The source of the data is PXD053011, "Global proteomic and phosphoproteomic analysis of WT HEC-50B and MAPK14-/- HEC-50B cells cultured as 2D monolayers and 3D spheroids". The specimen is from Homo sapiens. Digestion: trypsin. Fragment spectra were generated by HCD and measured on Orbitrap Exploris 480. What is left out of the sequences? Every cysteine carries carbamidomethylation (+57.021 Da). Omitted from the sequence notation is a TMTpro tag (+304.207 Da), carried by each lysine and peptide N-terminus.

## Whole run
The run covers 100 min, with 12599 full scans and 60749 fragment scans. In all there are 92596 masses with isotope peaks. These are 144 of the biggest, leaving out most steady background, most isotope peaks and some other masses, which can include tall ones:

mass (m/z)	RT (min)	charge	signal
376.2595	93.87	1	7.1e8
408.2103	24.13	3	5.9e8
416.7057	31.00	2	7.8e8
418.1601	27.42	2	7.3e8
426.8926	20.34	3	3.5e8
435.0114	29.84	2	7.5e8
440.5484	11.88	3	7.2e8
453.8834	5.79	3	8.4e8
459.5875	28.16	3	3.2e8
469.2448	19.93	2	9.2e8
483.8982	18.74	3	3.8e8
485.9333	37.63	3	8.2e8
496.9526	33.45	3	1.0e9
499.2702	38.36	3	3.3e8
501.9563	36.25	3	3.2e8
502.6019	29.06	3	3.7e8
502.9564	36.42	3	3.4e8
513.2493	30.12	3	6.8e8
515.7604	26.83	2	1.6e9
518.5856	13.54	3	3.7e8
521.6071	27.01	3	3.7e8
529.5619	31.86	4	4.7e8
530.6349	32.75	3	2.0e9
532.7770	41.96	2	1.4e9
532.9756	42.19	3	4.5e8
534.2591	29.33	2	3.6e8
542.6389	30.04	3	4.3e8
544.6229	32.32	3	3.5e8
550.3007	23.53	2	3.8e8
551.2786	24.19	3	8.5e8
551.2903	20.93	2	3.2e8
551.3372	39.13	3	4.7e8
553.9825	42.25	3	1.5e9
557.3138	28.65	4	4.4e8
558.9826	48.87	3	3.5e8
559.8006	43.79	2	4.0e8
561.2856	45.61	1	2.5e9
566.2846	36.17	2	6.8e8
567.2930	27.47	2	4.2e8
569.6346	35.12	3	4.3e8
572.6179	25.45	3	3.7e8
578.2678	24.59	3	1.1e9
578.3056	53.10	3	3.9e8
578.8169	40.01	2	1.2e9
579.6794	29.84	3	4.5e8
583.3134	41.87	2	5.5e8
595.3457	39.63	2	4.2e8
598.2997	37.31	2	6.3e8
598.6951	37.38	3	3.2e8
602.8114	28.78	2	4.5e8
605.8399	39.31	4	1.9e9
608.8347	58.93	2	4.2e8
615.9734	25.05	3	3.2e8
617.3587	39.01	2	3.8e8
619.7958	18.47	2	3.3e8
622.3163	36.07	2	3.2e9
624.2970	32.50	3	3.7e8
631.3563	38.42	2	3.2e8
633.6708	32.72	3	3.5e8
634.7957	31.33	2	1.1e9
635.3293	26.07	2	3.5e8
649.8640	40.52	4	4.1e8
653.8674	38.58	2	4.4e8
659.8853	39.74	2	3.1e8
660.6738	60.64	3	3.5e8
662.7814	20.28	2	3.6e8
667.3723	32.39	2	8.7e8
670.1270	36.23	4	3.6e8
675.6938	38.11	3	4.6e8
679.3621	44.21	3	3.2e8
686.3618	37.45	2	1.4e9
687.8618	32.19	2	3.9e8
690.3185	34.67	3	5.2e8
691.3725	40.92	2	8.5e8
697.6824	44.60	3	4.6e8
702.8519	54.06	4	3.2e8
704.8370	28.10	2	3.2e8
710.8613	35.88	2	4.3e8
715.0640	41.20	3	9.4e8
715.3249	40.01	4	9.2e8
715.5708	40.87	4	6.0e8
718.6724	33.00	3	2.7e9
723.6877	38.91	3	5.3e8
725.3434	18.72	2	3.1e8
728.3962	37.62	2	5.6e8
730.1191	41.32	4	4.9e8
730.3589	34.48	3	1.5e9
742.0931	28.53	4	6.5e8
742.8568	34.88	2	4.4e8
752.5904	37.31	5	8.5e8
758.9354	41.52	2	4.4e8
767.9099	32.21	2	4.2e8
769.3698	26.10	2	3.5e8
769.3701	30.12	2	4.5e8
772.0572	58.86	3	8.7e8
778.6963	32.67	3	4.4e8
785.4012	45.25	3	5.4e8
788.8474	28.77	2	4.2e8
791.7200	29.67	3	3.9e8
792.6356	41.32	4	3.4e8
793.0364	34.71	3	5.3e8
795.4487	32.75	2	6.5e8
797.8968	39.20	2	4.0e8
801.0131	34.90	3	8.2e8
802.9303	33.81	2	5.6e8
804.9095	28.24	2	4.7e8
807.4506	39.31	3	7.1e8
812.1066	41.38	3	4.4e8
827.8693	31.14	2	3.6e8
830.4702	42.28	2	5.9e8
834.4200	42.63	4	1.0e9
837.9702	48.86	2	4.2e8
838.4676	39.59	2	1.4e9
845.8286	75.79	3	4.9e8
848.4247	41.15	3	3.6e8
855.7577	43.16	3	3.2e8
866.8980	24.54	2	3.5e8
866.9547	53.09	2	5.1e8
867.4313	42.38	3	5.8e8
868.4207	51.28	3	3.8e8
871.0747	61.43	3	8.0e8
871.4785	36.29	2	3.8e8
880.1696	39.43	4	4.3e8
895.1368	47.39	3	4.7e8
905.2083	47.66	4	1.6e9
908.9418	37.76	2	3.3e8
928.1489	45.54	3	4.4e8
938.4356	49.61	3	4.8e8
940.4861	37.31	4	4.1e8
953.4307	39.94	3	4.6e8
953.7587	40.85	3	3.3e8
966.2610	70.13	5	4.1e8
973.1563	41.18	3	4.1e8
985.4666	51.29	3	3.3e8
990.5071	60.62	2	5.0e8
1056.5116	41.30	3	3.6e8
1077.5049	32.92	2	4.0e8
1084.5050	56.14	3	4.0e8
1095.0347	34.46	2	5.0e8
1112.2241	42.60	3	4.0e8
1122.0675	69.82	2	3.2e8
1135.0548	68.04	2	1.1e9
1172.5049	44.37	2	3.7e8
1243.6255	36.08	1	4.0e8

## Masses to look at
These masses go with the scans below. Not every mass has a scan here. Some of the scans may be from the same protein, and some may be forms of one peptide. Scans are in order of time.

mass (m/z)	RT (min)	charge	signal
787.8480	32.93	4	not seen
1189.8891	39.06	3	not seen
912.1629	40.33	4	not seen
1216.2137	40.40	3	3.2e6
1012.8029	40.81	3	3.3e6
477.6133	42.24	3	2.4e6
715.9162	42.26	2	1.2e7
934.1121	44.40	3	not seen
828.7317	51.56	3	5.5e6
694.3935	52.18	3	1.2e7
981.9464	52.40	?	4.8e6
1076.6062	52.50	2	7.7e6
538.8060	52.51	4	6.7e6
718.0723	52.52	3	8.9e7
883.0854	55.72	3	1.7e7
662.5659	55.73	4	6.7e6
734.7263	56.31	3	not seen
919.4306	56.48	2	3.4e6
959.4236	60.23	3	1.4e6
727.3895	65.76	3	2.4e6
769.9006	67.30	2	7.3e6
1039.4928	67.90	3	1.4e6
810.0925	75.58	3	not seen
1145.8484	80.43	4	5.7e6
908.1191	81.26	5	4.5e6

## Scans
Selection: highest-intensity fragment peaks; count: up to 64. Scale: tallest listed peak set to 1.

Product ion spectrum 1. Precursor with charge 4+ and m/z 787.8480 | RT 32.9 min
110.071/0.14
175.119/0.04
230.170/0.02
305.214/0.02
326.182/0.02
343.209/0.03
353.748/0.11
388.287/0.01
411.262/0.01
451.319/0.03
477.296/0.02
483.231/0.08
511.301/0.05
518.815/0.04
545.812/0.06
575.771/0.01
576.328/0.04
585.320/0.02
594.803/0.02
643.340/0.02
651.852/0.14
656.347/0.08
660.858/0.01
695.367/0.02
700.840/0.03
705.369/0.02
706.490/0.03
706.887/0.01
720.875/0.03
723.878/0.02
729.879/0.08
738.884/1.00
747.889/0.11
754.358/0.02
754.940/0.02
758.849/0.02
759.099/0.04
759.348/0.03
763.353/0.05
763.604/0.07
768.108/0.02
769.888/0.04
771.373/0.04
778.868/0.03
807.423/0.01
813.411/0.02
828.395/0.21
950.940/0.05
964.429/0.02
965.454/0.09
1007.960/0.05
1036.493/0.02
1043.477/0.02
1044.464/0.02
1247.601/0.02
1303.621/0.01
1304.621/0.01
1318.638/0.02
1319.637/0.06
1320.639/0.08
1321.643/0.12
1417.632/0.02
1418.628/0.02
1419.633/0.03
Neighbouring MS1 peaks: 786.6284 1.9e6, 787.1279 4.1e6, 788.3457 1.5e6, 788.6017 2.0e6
Best match: LHRIET(ph)DEEESCDNAHGDANQPAR
Confidence in the match: very high
Source protein: Remodeling and spacing factor 1 (RSF1, Q96T23)
Identified fragments: 110.071 (imm(H)), 175.119 (y1), 305.214 (tag ion), 326.182 (y3-NH3), 343.209 (y3), 477.296 (b5^2+), 483.231 (y9^2+), 518.815 (b6-H3PO4^2+), 575.771 (y11^2+), 576.328 (b7-H3PO4^2+), 656.347 (y6), 705.369 (b9-H3PO4^2+), 754.358 (b9^2+), 763.353 (precursor-H3PO4^4+), 763.604 (precursor-H3PO4^4+ isotope), 769.888 (b10-H3PO4^2+), 771.373 (y7), 813.411 (b11-H3PO4^2+), 828.395 (y8), 950.940 (b13-H3PO4^2+), 965.454 (y9), 1007.960 (b14-H3PO4^2+), 1036.493 (y10), 1043.477 (b15-H3PO4^2+)

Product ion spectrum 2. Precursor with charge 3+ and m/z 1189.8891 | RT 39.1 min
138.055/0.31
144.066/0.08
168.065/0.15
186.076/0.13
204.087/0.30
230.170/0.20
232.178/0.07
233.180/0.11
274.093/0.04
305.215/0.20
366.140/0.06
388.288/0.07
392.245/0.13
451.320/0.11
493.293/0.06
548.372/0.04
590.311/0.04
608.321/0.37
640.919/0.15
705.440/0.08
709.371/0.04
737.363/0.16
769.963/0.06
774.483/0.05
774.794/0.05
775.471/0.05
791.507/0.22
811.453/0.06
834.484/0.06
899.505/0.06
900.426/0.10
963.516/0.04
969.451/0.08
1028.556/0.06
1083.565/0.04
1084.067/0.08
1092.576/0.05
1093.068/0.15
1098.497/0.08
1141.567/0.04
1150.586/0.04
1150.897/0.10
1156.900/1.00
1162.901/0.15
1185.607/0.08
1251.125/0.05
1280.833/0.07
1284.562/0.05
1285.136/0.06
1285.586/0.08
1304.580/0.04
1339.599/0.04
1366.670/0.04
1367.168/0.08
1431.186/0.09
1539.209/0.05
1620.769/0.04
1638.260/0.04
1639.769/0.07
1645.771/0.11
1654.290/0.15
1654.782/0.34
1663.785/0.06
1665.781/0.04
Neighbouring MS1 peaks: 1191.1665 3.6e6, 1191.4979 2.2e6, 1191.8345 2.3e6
Best match: STDEYS(ph)EADEEEEEEEGKPSRK picked at isotope +2
Confidence in the match: very high
Source protein: Remodeling and spacing factor 1 (RSF1, Q96T23)
Identified fragments: 305.215 (tag ion), 392.245 (b1), 451.320 (y1), 493.293 (b2), 590.311 (b3-H2O), 608.321 (b3), 640.919 (y6^2+), 705.440 (y7^2+), 709.371 (a4), 737.363 (b4), 769.963 (y8^2+), 774.483 (y4-NH3), 791.507 (y4), 834.484 (y9^2+), 900.426 (b5), 963.516 (y11^2+), 969.451 (b6-H3PO4), 1083.565 (y13-H2O^2+), 1084.067 (y13-H2O^2+ isotope), 1092.576 (y13^2+), 1098.497 (b7-H3PO4), 1141.567 (y14-NH3^2+), 1185.607 (y15^2+), 1280.833 (y6), 1284.562 (b9-H3PO4)

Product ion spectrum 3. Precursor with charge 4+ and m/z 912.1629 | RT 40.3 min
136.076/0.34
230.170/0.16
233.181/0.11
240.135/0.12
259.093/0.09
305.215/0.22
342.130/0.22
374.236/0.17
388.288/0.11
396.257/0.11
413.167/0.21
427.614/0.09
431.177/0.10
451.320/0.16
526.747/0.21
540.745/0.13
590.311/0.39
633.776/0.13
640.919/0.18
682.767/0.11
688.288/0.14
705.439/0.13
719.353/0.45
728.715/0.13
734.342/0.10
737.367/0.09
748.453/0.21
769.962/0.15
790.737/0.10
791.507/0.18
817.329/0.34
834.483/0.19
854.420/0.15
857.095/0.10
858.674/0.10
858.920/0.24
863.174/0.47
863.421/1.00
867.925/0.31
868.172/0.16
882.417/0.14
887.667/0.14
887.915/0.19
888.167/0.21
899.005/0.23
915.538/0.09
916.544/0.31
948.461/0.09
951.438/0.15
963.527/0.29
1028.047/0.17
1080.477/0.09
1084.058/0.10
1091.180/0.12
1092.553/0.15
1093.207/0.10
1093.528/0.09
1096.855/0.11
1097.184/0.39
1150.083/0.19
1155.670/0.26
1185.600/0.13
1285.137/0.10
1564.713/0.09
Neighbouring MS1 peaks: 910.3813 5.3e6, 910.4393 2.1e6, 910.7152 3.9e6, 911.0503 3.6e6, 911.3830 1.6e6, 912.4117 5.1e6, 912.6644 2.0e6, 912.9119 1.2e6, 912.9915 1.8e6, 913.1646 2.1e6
Best match: S(ph)TDEYS(ph)EADEEEEEEEGKPSRK
Confidence in the match: high
Next best: ST(ph)DEYS(ph)EADEEEEEEEGKPSRK [very low]
Source protein: Remodeling and spacing factor 1 (RSF1, Q96T23)
Identified fragments for the first candidate: 136.076 (imm(Y)), 305.215 (tag ion), 396.257 (y4^2+), 427.614 (y6^3+), 451.320 (y1), 590.311 (b3-H3PO4), 640.919 (y6^2+), 688.288 (b3), 705.439 (y7^2+), 719.353 (b4-H3PO4), 728.715 (y13^3+), 769.962 (y8^2+), 790.737 (y15^3+), 791.507 (y4), 817.329 (b4), 834.483 (y9^2+), 882.417 (b5-H3PO4), 887.667 (precursor-H3PO4^4+), 887.915 (precursor-H3PO4^4+ isotope), 888.167 (precursor-H3PO4^4+ 2nd isotope), 899.005 (y10^2+), 963.527 (y11^2+), 1028.047 (y12^2+), 1084.058 (y13-NH3^2+), 1150.083 (y14^2+), 1185.600 (y15^2+)

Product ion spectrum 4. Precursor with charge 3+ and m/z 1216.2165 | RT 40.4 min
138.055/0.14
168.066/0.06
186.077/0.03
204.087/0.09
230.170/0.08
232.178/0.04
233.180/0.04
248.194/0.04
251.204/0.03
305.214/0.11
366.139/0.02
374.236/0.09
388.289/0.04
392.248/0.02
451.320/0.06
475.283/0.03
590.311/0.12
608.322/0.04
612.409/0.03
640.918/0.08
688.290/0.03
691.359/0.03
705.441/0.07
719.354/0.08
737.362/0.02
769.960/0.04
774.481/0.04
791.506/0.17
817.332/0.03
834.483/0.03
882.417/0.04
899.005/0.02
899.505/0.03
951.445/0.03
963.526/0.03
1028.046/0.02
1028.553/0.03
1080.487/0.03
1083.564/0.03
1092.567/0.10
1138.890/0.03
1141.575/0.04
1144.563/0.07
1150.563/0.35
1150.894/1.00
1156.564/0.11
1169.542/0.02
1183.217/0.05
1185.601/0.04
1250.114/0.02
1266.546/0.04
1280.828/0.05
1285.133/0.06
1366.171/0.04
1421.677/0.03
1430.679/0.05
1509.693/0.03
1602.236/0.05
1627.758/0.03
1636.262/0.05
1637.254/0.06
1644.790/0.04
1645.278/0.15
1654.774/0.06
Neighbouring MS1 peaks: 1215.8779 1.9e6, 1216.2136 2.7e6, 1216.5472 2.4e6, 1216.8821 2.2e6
Best match: ST(ph)DEYS(ph)EADEEEEEEEGKPSRK picked at isotope +1
Confidence in the match: high
Next best: S(ph)TDEYS(ph)EADEEEEEEEGKPSRK picked at isotope +1 [very low]
Source protein: Remodeling and spacing factor 1 (RSF1, Q96T23)
Identified fragments for the first candidate: 305.214 (tag ion), 392.248 (b1), 451.320 (y1), 475.283 (b2-H3PO4), 590.311 (b3-H3PO4), 612.409 (y5^2+), 640.918 (y6^2+), 688.290 (b3), 705.441 (y7^2+), 719.354 (b4-H3PO4), 769.960 (y8^2+), 774.481 (y4-NH3), 791.506 (y4), 817.332 (b4), 834.483 (y9^2+), 882.417 (b5-H3PO4), 899.005 (y10^2+), 899.505 (y10^2+ isotope), 963.526 (y11^2+), 1028.046 (y12^2+), 1028.553 (y12^2+ isotope), 1083.564 (y13-H2O^2+), 1092.567 (y13^2+), 1141.575 (y14-NH3^2+), 1183.217 (precursor-H3PO4^3+), 1185.601 (y15^2+), 1250.114 (y16^2+), 1280.828 (y6), 1366.171 (y18-H3PO4^2+), 1430.679 (y19-H3PO4^2+)

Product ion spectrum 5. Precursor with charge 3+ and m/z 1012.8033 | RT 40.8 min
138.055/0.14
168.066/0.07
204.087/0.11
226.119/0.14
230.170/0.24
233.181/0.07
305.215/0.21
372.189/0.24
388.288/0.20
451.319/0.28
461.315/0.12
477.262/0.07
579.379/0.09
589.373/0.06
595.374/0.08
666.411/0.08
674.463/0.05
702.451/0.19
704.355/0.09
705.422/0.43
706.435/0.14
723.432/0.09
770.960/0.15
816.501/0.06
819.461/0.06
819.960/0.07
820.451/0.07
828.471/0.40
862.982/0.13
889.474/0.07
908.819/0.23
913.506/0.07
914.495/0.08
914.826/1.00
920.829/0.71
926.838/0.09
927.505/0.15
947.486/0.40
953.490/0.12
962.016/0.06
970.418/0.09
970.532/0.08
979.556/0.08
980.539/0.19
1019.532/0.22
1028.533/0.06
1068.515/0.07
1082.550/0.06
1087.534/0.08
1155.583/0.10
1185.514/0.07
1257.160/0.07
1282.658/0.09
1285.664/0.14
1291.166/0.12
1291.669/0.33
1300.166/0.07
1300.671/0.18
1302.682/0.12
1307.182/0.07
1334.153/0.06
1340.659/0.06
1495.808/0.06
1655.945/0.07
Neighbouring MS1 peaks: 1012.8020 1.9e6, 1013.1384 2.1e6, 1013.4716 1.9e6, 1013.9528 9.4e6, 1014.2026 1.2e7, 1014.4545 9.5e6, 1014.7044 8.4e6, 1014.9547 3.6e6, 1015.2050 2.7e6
Best match: no confident match

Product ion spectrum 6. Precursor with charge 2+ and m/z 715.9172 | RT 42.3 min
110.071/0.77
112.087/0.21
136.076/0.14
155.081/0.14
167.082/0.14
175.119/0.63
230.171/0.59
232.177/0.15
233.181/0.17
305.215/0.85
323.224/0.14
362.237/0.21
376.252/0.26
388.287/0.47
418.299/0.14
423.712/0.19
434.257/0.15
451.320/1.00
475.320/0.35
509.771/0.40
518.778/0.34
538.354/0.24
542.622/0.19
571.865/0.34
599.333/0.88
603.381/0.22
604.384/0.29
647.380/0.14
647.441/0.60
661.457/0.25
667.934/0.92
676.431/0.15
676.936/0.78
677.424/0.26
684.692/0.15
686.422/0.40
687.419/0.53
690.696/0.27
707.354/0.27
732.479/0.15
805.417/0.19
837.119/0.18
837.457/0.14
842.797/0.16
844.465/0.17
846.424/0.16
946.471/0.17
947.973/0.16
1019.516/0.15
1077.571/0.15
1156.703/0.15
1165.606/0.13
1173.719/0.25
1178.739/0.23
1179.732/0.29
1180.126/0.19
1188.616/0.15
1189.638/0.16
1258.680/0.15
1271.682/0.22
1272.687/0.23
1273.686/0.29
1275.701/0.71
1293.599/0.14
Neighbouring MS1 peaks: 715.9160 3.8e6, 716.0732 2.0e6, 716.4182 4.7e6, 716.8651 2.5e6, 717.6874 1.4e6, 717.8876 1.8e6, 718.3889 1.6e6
Best match: GLQT(ph)PVK
Confidence in the match: high
Source protein: Synemin (SYNM, O15061)
Identified fragments: 305.215 (tag ion), 362.237 (b1), 451.320 (y1), 475.320 (b2), 603.381 (b3), 647.441 (y3), 686.422 (b4-H3PO4)

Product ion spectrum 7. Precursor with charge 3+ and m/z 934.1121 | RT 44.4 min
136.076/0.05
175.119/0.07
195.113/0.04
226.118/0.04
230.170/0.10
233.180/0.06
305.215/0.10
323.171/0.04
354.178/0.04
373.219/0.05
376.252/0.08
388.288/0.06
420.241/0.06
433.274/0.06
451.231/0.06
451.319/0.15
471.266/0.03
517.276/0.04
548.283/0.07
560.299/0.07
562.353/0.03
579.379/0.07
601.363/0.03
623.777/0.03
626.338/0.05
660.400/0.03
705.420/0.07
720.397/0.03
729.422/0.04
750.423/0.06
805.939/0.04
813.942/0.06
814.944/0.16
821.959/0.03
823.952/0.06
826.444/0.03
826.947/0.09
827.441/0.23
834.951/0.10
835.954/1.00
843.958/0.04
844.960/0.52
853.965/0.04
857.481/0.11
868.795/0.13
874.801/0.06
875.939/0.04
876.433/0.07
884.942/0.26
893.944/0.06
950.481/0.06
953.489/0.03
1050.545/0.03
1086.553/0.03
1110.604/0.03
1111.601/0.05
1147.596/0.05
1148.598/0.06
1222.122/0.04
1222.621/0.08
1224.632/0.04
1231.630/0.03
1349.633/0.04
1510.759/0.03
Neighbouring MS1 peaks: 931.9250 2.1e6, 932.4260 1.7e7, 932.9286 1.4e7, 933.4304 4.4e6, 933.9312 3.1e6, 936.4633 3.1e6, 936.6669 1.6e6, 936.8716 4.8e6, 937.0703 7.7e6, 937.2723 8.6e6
Best match: QINYKEDSES(ph)DGS(ph)QK
Confidence in the match: low
Next best: QINYKEDS(ph)ESDGS(ph)QK [very low]
Source protein: Remodeling and spacing factor 1 (RSF1, Q96T23)
Identified fragments for the first candidate: 136.076 (imm(Y)), 305.215 (tag ion), 433.274 (b1), 451.319 (y1), 562.353 (y2-NH3), 579.379 (y2), 660.400 (b3), 705.420 (y4-H3PO4), 750.423 (b7^2+), 950.481 (b11-H3PO4^2+)

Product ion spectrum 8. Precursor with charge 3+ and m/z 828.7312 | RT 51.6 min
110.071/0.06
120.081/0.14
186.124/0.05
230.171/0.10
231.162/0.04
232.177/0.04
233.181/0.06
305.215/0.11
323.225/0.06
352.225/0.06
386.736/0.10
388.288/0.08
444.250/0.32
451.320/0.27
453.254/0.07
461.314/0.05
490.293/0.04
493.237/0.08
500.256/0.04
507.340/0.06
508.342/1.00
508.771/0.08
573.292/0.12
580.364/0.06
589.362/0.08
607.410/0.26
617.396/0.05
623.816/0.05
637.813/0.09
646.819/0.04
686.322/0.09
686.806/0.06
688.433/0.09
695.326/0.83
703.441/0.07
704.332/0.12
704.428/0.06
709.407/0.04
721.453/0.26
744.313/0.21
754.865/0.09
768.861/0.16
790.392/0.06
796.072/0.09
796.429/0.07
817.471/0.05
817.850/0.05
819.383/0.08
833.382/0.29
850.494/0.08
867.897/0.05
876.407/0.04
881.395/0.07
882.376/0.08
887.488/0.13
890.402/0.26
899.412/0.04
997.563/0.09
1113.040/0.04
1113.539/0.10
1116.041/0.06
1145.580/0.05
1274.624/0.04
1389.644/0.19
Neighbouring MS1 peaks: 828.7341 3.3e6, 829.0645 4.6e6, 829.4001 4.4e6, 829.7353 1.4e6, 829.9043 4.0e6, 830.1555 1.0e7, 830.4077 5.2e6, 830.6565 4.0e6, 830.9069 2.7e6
Best match: RIES(ph)DEEEDFENVGK
Confidence in the match: very high
Source protein: Remodeling and spacing factor 1 (RSF1, Q96T23)
Identified fragments: 120.081 (imm(F)), 231.162 (b1^2+), 305.215 (tag ion), 352.225 (b3^2+), 386.736 (b4-H3PO4^2+), 444.250 (b5-H3PO4^2+), 451.320 (y1), 461.314 (b1), 493.237 (b5^2+), 508.342 (y2), 508.771 (b6-H3PO4^2+), 573.292 (b7-H3PO4^2+), 607.410 (y3), 637.813 (b8-H3PO4^2+), 686.806 (b8^2+), 695.326 (b9-H3PO4^2+), 703.441 (b3), 704.428 (y4-NH3), 721.453 (y4), 744.313 (b9^2+), 768.861 (b10-H3PO4^2+), 796.072 (precursor-H3PO4^3+), 817.850 (b10^2+), 833.382 (b11-H3PO4^2+), 850.494 (y5), 882.376 (b11^2+), 887.488 (b5-H3PO4), 890.402 (b12-H3PO4^2+), 997.563 (y6), 1145.580 (b7-H3PO4), 1274.624 (b8-H3PO4), 1389.644 (b9-H3PO4)

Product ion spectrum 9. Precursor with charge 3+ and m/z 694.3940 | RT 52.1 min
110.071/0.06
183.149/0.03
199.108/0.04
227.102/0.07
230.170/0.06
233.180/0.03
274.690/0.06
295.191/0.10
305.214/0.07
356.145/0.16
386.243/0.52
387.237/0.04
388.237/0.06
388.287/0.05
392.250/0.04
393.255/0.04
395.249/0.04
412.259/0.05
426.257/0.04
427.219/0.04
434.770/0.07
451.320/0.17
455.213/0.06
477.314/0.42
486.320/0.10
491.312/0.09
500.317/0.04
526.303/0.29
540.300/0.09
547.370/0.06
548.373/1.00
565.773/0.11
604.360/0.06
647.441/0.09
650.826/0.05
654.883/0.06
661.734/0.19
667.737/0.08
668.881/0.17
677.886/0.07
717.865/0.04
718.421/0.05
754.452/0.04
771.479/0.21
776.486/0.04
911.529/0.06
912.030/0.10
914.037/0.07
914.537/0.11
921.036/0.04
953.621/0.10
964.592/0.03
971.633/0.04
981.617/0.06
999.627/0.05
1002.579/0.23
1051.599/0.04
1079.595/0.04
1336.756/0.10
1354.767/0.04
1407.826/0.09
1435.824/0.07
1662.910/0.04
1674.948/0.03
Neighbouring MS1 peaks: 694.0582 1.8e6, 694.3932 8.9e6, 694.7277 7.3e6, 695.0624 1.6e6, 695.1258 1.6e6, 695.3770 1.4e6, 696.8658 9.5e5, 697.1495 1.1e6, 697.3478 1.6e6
Best match: QRLS(ph)PIPEEVPK
Confidence in the match: very high
Source protein: Remodeling and spacing factor 1 (RSF1, Q96T23)
Identified fragments: 199.108 (int(PE-CO)), 227.102 (int(PE)), 274.690 (y2^2+), 295.191 (b2^2+), 305.214 (tag ion), 356.145 (int(PEE)), 386.243 (b4-H3PO4^2+), 434.770 (b5-H3PO4^2+), 451.320 (y1), 455.213 (int(PEEV)), 491.312 (b6-H3PO4^2+), 540.300 (b6^2+), 548.373 (y2), 604.360 (b8-H3PO4^2+), 647.441 (y3), 661.734 (precursor-H3PO4^3+), 668.881 (b9-H3PO4^2+), 717.865 (b9^2+), 718.421 (b10-H3PO4^2+), 771.479 (b4-H3PO4), 776.486 (y4), 981.617 (b6-H3PO4), 1002.579 (y6), 1051.599 (a6), 1079.595 (b6), 1336.756 (b9-H3PO4), 1435.824 (b10-H3PO4)

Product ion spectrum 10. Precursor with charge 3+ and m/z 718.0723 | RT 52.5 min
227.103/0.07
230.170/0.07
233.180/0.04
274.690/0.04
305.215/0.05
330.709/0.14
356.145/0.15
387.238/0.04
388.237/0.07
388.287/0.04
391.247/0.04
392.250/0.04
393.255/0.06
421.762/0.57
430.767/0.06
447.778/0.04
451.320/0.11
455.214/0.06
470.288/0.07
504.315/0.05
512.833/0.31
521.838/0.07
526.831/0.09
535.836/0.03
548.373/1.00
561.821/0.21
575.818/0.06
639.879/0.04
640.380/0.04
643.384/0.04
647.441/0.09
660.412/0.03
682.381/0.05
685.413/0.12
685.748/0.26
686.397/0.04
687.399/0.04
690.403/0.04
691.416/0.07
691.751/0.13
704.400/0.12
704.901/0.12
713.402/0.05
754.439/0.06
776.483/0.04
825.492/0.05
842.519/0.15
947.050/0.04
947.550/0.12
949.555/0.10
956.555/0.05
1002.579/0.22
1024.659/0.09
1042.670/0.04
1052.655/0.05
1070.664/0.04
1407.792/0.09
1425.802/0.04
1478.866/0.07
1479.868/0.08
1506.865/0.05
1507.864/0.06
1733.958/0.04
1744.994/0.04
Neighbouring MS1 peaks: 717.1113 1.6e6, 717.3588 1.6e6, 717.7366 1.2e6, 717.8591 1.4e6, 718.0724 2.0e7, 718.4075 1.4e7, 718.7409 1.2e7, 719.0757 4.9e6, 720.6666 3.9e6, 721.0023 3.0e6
Compared with scan 9, the neutral mass is about 71.03 Da heavier. Shared peaks include that scan's y1, y2, y2^2+, y3, y4 and y6. Shifted by that mass, divided by the ion's charge: scan 9's b2^2+ to 330.709 (b3^2+ here), b6^2+ to 575.818 (b7^2+ here).
Best match: AQRLS(ph)PIPEEVPK
Confidence in the match: very high
Source protein: Remodeling and spacing factor 1 (RSF1, Q96T23)
Identified fragments: 227.103 (int(PE)), 274.690 (y2^2+), 305.215 (tag ion), 330.709 (b3^2+), 356.145 (int(PEE)), 421.762 (b5-H3PO4^2+), 451.320 (y1), 455.214 (int(PEEV)), 470.288 (b6-H3PO4^2+), 504.315 (b2), 526.831 (b7-H3PO4^2+), 548.373 (y2), 575.818 (b7^2+), 639.879 (b9-H3PO4^2+), 640.380 (b9-H3PO4^2+ isotope), 643.384 (b3-NH3), 647.441 (y3), 660.412 (b3), 685.413 (precursor-H3PO4^3+), 685.748 (precursor-H3PO4^3+ isotope), 704.400 (b10-H3PO4^2+), 704.901 (b10-H3PO4^2+ isotope), 776.483 (y4), 842.519 (b5-H3PO4), 1002.579 (y6), 1052.655 (b7-H3PO4), 1407.792 (b10-H3PO4), 1506.865 (b11-H3PO4), 1507.864 (b11-H3PO4 isotope)

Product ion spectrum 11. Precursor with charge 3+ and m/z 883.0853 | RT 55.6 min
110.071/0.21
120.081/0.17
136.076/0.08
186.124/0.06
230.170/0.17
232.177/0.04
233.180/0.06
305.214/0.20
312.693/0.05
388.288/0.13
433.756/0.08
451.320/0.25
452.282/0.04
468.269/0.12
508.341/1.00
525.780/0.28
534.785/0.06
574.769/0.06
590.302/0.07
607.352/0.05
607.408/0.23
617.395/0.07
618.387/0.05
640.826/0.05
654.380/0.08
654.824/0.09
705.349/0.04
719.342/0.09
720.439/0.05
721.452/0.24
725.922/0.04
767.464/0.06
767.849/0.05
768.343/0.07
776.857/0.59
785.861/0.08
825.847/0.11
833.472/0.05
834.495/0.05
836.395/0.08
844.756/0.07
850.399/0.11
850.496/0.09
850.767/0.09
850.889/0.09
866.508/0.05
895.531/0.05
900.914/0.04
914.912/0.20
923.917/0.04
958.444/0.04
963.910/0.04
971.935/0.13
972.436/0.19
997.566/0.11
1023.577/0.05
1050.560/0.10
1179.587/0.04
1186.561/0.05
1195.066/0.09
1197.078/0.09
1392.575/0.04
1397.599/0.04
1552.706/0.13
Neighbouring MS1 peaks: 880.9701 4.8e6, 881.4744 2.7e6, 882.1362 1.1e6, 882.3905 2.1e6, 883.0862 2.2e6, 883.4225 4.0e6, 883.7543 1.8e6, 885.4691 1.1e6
Relative to scan 8, this peptide measures about 163.06 Da heavier. Shared peaks include that scan's y1, y2, y3, y4, y5 and y6. Moved by the same mass, divided by the ion's charge: scan 8's b1^2+ to 312.693 (b2^2+ here), b3 to 866.508 (b4 here), b3^2+ to 433.756 (b4^2+ here), b5^2+ to 574.769 (b6^2+ here), b9^2+ to 825.847 (b10^2+ here).
Best match: YRIES(ph)DEEEDFENVGK
Confidence in the match: very high
Source protein: Remodeling and spacing factor 1 (RSF1, Q96T23)
Identified fragments: 120.081 (imm(F)), 136.076 (imm(Y)), 305.214 (tag ion), 312.693 (b2^2+), 433.756 (b4^2+), 451.320 (y1), 508.341 (y2), 525.780 (b6-H3PO4^2+), 574.769 (b6^2+), 590.302 (b7-H3PO4^2+), 607.352 (b2-NH3), 607.408 (y3), 654.824 (b8-H3PO4^2+), 719.342 (b9-H3PO4^2+), 720.439 (b3-NH3), 721.452 (y4), 776.857 (b10-H3PO4^2+), 825.847 (b10^2+), 833.472 (y5-NH3), 850.399 (b11-H3PO4^2+), 850.496 (y5), 866.508 (b4), 914.912 (b12-H3PO4^2+), 963.910 (b12^2+), 971.935 (b13-H3PO4^2+), 972.436 (b13-H3PO4^2+ isotope), 997.566 (y6), 1050.560 (b6-H3PO4), 1179.587 (b7-H3PO4), 1552.706 (b10-H3PO4)

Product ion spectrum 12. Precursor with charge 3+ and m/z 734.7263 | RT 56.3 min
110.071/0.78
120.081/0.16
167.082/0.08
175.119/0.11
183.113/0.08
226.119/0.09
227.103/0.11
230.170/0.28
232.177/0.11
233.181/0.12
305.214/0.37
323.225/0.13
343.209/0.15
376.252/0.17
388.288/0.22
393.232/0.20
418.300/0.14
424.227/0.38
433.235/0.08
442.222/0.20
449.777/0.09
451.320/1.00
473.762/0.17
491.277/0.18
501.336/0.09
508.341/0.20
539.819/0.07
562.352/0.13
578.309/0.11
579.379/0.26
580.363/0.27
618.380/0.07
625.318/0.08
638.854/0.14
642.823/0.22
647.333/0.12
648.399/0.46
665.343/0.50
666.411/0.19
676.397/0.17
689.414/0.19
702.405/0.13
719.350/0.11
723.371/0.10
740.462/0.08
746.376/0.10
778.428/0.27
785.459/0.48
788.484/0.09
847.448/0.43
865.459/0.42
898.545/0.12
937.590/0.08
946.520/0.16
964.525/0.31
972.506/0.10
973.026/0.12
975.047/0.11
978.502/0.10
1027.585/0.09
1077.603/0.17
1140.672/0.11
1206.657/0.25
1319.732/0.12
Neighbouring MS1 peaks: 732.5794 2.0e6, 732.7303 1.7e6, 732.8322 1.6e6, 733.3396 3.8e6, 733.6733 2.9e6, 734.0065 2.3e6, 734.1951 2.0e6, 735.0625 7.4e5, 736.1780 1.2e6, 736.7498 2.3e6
Best match: ADSSISVLEIHS(ph)QK
Confidence in the match: very high
Source protein: Remodeling and spacing factor 1 (RSF1, Q96T23)
Identified fragments: 110.071 (imm(H)), 305.214 (tag ion), 376.252 (b1), 393.232 (y4-H3PO4^2+), 442.222 (y4^2+), 449.777 (y5-H3PO4^2+), 451.320 (y1), 491.277 (b2), 562.352 (y2-NH3), 578.309 (b3), 579.379 (y2), 647.333 (b4-H2O), 648.399 (y3-H3PO4), 665.343 (b4), 746.376 (y3), 778.428 (b5), 785.459 (y4-H3PO4), 847.448 (b6-H2O), 865.459 (b6), 898.545 (y5-H3PO4), 946.520 (b7-H2O), 964.525 (b7), 978.502 (y5-H2O), 1027.585 (y6-H3PO4), 1077.603 (b8), 1140.672 (y7-H3PO4), 1206.657 (b9), 1319.732 (b10)

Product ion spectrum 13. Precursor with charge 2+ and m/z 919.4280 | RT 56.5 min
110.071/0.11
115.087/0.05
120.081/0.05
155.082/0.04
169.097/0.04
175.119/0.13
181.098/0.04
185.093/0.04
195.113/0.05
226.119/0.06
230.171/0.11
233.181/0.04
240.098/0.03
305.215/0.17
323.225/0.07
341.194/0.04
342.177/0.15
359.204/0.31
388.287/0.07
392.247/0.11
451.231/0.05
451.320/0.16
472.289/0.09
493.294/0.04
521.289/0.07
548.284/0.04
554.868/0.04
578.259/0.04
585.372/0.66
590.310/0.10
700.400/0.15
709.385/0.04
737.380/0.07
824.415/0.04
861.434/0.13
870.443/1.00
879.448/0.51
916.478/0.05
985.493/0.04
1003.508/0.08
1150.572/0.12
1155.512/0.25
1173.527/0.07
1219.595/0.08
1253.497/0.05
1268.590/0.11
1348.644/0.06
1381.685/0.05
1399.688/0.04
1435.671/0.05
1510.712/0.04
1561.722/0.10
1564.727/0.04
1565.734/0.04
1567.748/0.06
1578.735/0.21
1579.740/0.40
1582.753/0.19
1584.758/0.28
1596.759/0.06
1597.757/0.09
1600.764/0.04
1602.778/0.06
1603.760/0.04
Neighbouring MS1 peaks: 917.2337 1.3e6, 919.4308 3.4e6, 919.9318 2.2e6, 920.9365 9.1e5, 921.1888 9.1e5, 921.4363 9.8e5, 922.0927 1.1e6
Best match: SES(ph)FSSEDLIPSR
Confidence in the match: very high
Source protein: Protein Daple (CCDC88C, Q9P219)
Identified fragments: 120.081 (imm(F)), 175.119 (y1), 185.093 (int(PS)), 305.215 (tag ion), 341.194 (y3-H2O), 342.177 (y3-NH3), 359.204 (y3), 392.247 (b1), 472.289 (y4), 493.294 (a2), 521.289 (b2), 585.372 (y5), 590.310 (b3-H3PO4), 700.400 (y6), 737.380 (b4-H3PO4), 824.415 (b5-H3PO4), 870.443 (precursor-H3PO4^2+), 916.478 (y8), 985.493 (y9-H2O), 1003.508 (y9), 1150.572 (y10), 1155.512 (b8-H3PO4), 1219.595 (y11-H3PO4), 1253.497 (b8), 1268.590 (b9-H3PO4), 1348.644 (y12-H3PO4), 1381.685 (b10-H3PO4)

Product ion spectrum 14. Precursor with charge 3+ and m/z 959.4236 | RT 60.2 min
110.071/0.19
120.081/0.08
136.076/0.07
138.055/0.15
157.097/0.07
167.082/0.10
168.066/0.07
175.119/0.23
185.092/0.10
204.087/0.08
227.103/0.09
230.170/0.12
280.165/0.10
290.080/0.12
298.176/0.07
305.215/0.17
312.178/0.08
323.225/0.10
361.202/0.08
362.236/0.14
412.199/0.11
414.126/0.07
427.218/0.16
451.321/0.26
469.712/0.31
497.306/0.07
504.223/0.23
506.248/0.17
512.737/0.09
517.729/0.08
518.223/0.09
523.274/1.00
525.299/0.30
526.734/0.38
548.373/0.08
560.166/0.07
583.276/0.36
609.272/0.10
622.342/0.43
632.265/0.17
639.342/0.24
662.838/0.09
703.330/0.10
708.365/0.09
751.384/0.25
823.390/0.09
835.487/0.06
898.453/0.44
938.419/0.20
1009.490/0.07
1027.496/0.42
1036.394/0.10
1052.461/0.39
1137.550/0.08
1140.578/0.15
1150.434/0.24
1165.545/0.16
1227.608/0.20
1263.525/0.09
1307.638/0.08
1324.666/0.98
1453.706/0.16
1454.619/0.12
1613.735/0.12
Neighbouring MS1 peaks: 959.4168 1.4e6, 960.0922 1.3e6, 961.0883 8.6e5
Best match: GYNS(ph)DDNLCEPSLEFEVPNHR
Confidence in the match: very high
Source protein: Protein Daple (CCDC88C, Q9P219)
Identified fragments: 110.071 (imm(H)), 120.081 (imm(F)), 136.076 (imm(Y)), 157.097 (int(PS-CO)), 167.082 (int(PS-H2O)), 175.119 (y1), 185.092 (int(PS)), 227.103 (int(EP)), 280.165 (int(PSL-H2O)), 290.080 (int(CE)), 298.176 (int(PSL)), 305.215 (tag ion), 312.178 (y2), 362.236 (b1), 427.218 (int(EPSL)), 497.306 (a2), 506.248 (y4-NH3), 523.274 (y4), 525.299 (b2), 622.342 (y5), 639.342 (b3), 662.838 (y11^2+), 703.330 (int(PSLEFE)), 708.365 (b4-H3PO4), 751.384 (y6), 823.390 (b5-H3PO4), 898.453 (y7), 938.419 (b6-H3PO4), 1009.490 (y8-H2O), 1027.496 (y8), 1036.394 (b6), 1052.461 (b7-H3PO4), 1140.578 (y9), 1150.434 (b7), 1165.545 (b8-H3PO4), 1227.608 (y10), 1263.525 (b8), 1307.638 (y11-NH3), 1324.666 (y11), 1453.706 (y12), 1454.619 (b10-H3PO4), 1613.735 (y13)

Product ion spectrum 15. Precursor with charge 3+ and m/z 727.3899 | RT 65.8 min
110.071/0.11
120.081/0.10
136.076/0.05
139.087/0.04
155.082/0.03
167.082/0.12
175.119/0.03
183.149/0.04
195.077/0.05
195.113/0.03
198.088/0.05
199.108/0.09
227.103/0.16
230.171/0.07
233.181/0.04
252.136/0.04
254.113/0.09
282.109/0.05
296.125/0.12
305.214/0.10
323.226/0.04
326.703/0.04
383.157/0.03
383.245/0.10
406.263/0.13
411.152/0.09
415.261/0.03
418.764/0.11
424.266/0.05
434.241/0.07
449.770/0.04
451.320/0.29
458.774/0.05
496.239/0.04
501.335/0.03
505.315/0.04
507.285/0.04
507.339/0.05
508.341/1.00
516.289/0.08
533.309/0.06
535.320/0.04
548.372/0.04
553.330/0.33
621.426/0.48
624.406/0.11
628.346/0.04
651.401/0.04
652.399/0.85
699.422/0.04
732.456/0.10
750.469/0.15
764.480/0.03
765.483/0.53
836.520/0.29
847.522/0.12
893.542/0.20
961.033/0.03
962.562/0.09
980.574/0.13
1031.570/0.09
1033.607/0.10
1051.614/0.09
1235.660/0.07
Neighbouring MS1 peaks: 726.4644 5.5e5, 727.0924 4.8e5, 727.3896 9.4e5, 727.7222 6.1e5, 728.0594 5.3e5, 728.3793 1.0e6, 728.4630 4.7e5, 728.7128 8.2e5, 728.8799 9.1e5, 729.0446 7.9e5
Best match: TFVLAGSADS(ph)PELGK
Confidence in the match: very high
Source protein: Synemin (SYNM, O15061)
Identified fragments: 120.081 (imm(F)), 199.108 (int(PE-CO)), 227.103 (int(PE)), 305.214 (tag ion), 406.263 (b1), 415.261 (y5-H2O^2+), 424.266 (y5^2+), 451.320 (y1), 458.774 (y6-H3PO4^2+), 508.341 (y2), 516.289 (y7-H3PO4^2+), 535.320 (b2-H2O), 553.330 (b2), 621.426 (y3), 624.406 (a3), 652.399 (b3), 732.456 (y4-H2O), 750.469 (y4), 765.483 (b4), 836.520 (b5), 847.522 (y5), 893.542 (b6), 962.562 (b7-H2O), 980.574 (b7), 1031.570 (y7-H3PO4), 1033.607 (b8-H2O), 1051.614 (b8), 1235.660 (b10-H3PO4)

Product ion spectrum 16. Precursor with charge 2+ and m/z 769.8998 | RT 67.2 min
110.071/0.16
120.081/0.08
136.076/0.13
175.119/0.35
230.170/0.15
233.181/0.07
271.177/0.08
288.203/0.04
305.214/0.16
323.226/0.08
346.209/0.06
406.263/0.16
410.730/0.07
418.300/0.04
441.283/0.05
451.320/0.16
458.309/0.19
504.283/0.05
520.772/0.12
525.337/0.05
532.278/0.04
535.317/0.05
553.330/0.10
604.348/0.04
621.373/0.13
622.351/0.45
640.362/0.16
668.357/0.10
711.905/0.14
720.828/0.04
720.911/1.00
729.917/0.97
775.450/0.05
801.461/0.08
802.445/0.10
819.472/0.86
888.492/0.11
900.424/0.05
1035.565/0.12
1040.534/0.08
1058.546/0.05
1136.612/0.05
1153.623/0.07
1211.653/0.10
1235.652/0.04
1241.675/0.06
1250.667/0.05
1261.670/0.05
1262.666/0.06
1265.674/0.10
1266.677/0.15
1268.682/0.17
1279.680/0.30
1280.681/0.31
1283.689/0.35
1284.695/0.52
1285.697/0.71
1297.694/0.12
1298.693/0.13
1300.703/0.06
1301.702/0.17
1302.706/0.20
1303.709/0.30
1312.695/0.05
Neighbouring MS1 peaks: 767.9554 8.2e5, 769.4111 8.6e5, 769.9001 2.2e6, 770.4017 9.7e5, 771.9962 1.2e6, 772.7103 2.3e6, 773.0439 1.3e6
Best match: TFS(ph)PTYGLLR
Confidence in the match: very high
Source protein: Synemin (SYNM, O15061)
Identified fragments: 120.081 (imm(F)), 136.076 (imm(Y)), 175.119 (y1), 271.177 (y2-NH3), 288.203 (y2), 305.214 (tag ion), 406.263 (b1), 441.283 (y4-NH3), 458.309 (y4), 525.337 (a2), 532.278 (int(PTYGL)), 535.317 (b2-H2O), 553.330 (b2), 604.348 (y5-NH3), 621.373 (y5), 622.351 (b3-H3PO4), 720.911 (precursor-H3PO4^2+), 801.461 (y7-H2O), 802.445 (y7-NH3), 819.472 (y7), 888.492 (y8-H3PO4), 900.424 (b5-H2O), 1035.565 (y9-H3PO4), 1040.534 (b7-H3PO4), 1153.623 (b8-H3PO4)

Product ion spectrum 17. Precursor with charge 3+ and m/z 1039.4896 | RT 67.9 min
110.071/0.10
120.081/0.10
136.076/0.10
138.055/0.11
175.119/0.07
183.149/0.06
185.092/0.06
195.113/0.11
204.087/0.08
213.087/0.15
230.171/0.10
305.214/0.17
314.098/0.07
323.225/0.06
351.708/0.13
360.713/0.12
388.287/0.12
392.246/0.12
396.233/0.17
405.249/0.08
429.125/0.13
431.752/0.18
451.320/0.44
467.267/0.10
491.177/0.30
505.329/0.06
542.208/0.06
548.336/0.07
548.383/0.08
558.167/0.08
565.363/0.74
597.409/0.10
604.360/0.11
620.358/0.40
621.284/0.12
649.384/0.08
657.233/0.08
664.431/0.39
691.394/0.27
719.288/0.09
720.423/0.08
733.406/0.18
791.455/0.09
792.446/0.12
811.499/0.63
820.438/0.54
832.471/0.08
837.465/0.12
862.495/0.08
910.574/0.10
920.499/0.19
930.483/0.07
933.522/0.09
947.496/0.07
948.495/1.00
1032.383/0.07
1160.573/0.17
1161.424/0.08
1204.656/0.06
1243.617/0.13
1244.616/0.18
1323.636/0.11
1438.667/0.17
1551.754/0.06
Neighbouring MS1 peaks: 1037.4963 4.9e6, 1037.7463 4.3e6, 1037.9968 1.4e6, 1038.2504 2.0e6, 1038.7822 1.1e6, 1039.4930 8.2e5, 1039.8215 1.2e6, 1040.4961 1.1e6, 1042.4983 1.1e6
Best match: SLDAEQPDYDLDS(ph)EDEVFVNK
Confidence in the match: very high
Source protein: Enhancer of polycomb homolog 1 (EPC1, Q9H2F5)
Identified fragments: 120.081 (imm(F)), 136.076 (imm(Y)), 185.092 (int(PD-CO)), 213.087 (int(PD)), 305.214 (tag ion), 392.246 (b1), 451.320 (y1), 491.177 (int(PDYD)), 505.329 (b2), 548.336 (y2-NH3), 565.363 (y2), 620.358 (b3), 664.431 (y3), 691.394 (b4), 719.288 (int(PDYDLD)), 792.446 (a5), 811.499 (y4), 820.438 (b5), 910.574 (y5), 920.499 (a6), 930.483 (b6-H2O), 948.495 (b6), 1160.573 (b8), 1323.636 (b9), 1438.667 (b10), 1551.754 (b11)

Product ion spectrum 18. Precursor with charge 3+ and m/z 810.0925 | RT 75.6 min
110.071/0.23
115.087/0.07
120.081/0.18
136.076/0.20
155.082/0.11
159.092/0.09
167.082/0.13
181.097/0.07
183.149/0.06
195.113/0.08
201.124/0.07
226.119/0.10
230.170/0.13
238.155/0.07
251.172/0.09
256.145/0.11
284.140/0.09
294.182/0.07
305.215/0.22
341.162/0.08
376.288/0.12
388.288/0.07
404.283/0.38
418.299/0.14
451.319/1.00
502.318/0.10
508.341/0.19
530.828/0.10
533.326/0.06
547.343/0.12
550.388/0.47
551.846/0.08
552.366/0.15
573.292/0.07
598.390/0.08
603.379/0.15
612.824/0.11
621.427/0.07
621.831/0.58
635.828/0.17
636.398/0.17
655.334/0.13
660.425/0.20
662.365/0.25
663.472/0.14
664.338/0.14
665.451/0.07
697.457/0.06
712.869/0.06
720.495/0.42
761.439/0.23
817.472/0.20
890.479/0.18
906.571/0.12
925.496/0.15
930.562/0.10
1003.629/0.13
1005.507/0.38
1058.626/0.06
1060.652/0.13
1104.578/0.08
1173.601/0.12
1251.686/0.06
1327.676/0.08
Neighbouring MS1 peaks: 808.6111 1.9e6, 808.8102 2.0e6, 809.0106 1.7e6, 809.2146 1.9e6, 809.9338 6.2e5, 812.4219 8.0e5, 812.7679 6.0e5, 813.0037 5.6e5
Best match: VEEVEDVS(ph)PGPWGLVK
Confidence in the match: very high
Source protein: Synemin (SYNM, O15061)
Identified fragments: 155.082 (int(PG)), 159.092 (imm(W)), 256.145 (int(PW-CO)), 284.140 (int(PW)), 305.215 (tag ion), 341.162 (int(GPW)), 376.288 (a1), 404.283 (b1), 451.319 (y1), 502.318 (y6^2+), 530.828 (y7^2+), 533.326 (b2), 550.388 (y2), 662.365 (b3), 663.472 (y3), 720.495 (y4), 761.439 (b4), 890.479 (b5), 906.571 (y5), 1003.629 (y6), 1005.507 (b6), 1060.652 (y7), 1104.578 (b7), 1173.601 (b8-H3PO4), 1327.676 (b10-H3PO4)

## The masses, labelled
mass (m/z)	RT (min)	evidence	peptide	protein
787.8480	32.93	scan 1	LHRIET(ph)DEEESCDNAHGDANQPAR	RSF1
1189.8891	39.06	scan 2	STDEYS(ph)EADEEEEEEEGKPSRK picked at isotope +2	RSF1
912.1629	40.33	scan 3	S(ph)TDEYS(ph)EADEEEEEEEGKPSRK (site uncertain)	RSF1
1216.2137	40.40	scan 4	ST(ph)DEYS(ph)EADEEEEEEEGKPSRK picked at isotope +1 (site uncertain)	RSF1
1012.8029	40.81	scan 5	unlabelled	-
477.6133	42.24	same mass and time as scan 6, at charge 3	GLQT(ph)PVK	SYNM
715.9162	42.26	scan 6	GLQT(ph)PVK	SYNM
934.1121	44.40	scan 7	QINYKEDSES(ph)DGS(ph)QK (site uncertain)	RSF1
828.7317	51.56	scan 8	RIES(ph)DEEEDFENVGK	RSF1
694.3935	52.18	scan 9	QRLS(ph)PIPEEVPK	RSF1
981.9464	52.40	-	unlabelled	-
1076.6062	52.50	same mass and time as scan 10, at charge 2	AQRLS(ph)PIPEEVPK	RSF1
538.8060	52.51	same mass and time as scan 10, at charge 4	AQRLS(ph)PIPEEVPK	RSF1
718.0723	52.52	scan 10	AQRLS(ph)PIPEEVPK	RSF1
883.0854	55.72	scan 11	YRIES(ph)DEEEDFENVGK	RSF1
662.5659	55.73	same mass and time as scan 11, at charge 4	YRIES(ph)DEEEDFENVGK	RSF1
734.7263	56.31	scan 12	ADSSISVLEIHS(ph)QK	RSF1
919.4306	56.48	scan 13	SES(ph)FSSEDLIPSR	CCDC88C
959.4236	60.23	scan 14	GYNS(ph)DDNLCEPSLEFEVPNHR	CCDC88C
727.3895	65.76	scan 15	TFVLAGSADS(ph)PELGK	SYNM
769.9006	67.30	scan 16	TFS(ph)PTYGLLR	SYNM
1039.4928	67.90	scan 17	SLDAEQPDYDLDS(ph)EDEVFVNK	EPC1
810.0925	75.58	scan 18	VEEVEDVS(ph)PGPWGLVK	SYNM
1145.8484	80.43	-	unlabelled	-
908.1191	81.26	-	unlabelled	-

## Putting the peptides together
- Scans 1, 2, 3, 4, 7, 8, 9, 10, 11 and 12: 8 peptides of Remodeling and spacing factor 1 (RSF1, Q96T23). These scans cover residues 513-526, 600-612, 1214-1228, 1277-1298, 1300-1323 and 1341-1356 of its 1441 residues.
- Scans 6, 15, 16 and 18: 4 peptides of Synemin (SYNM, O15061). These scans cover residues 427-436, 595-601, 770-785 and 1426-1440 of its 1565 residues.
- Scans 13 and 14: 2 peptides of Protein Daple (CCDC88C, Q9P219). These scans cover residues 1544-1564 and 1599-1611 of its 2028 residues.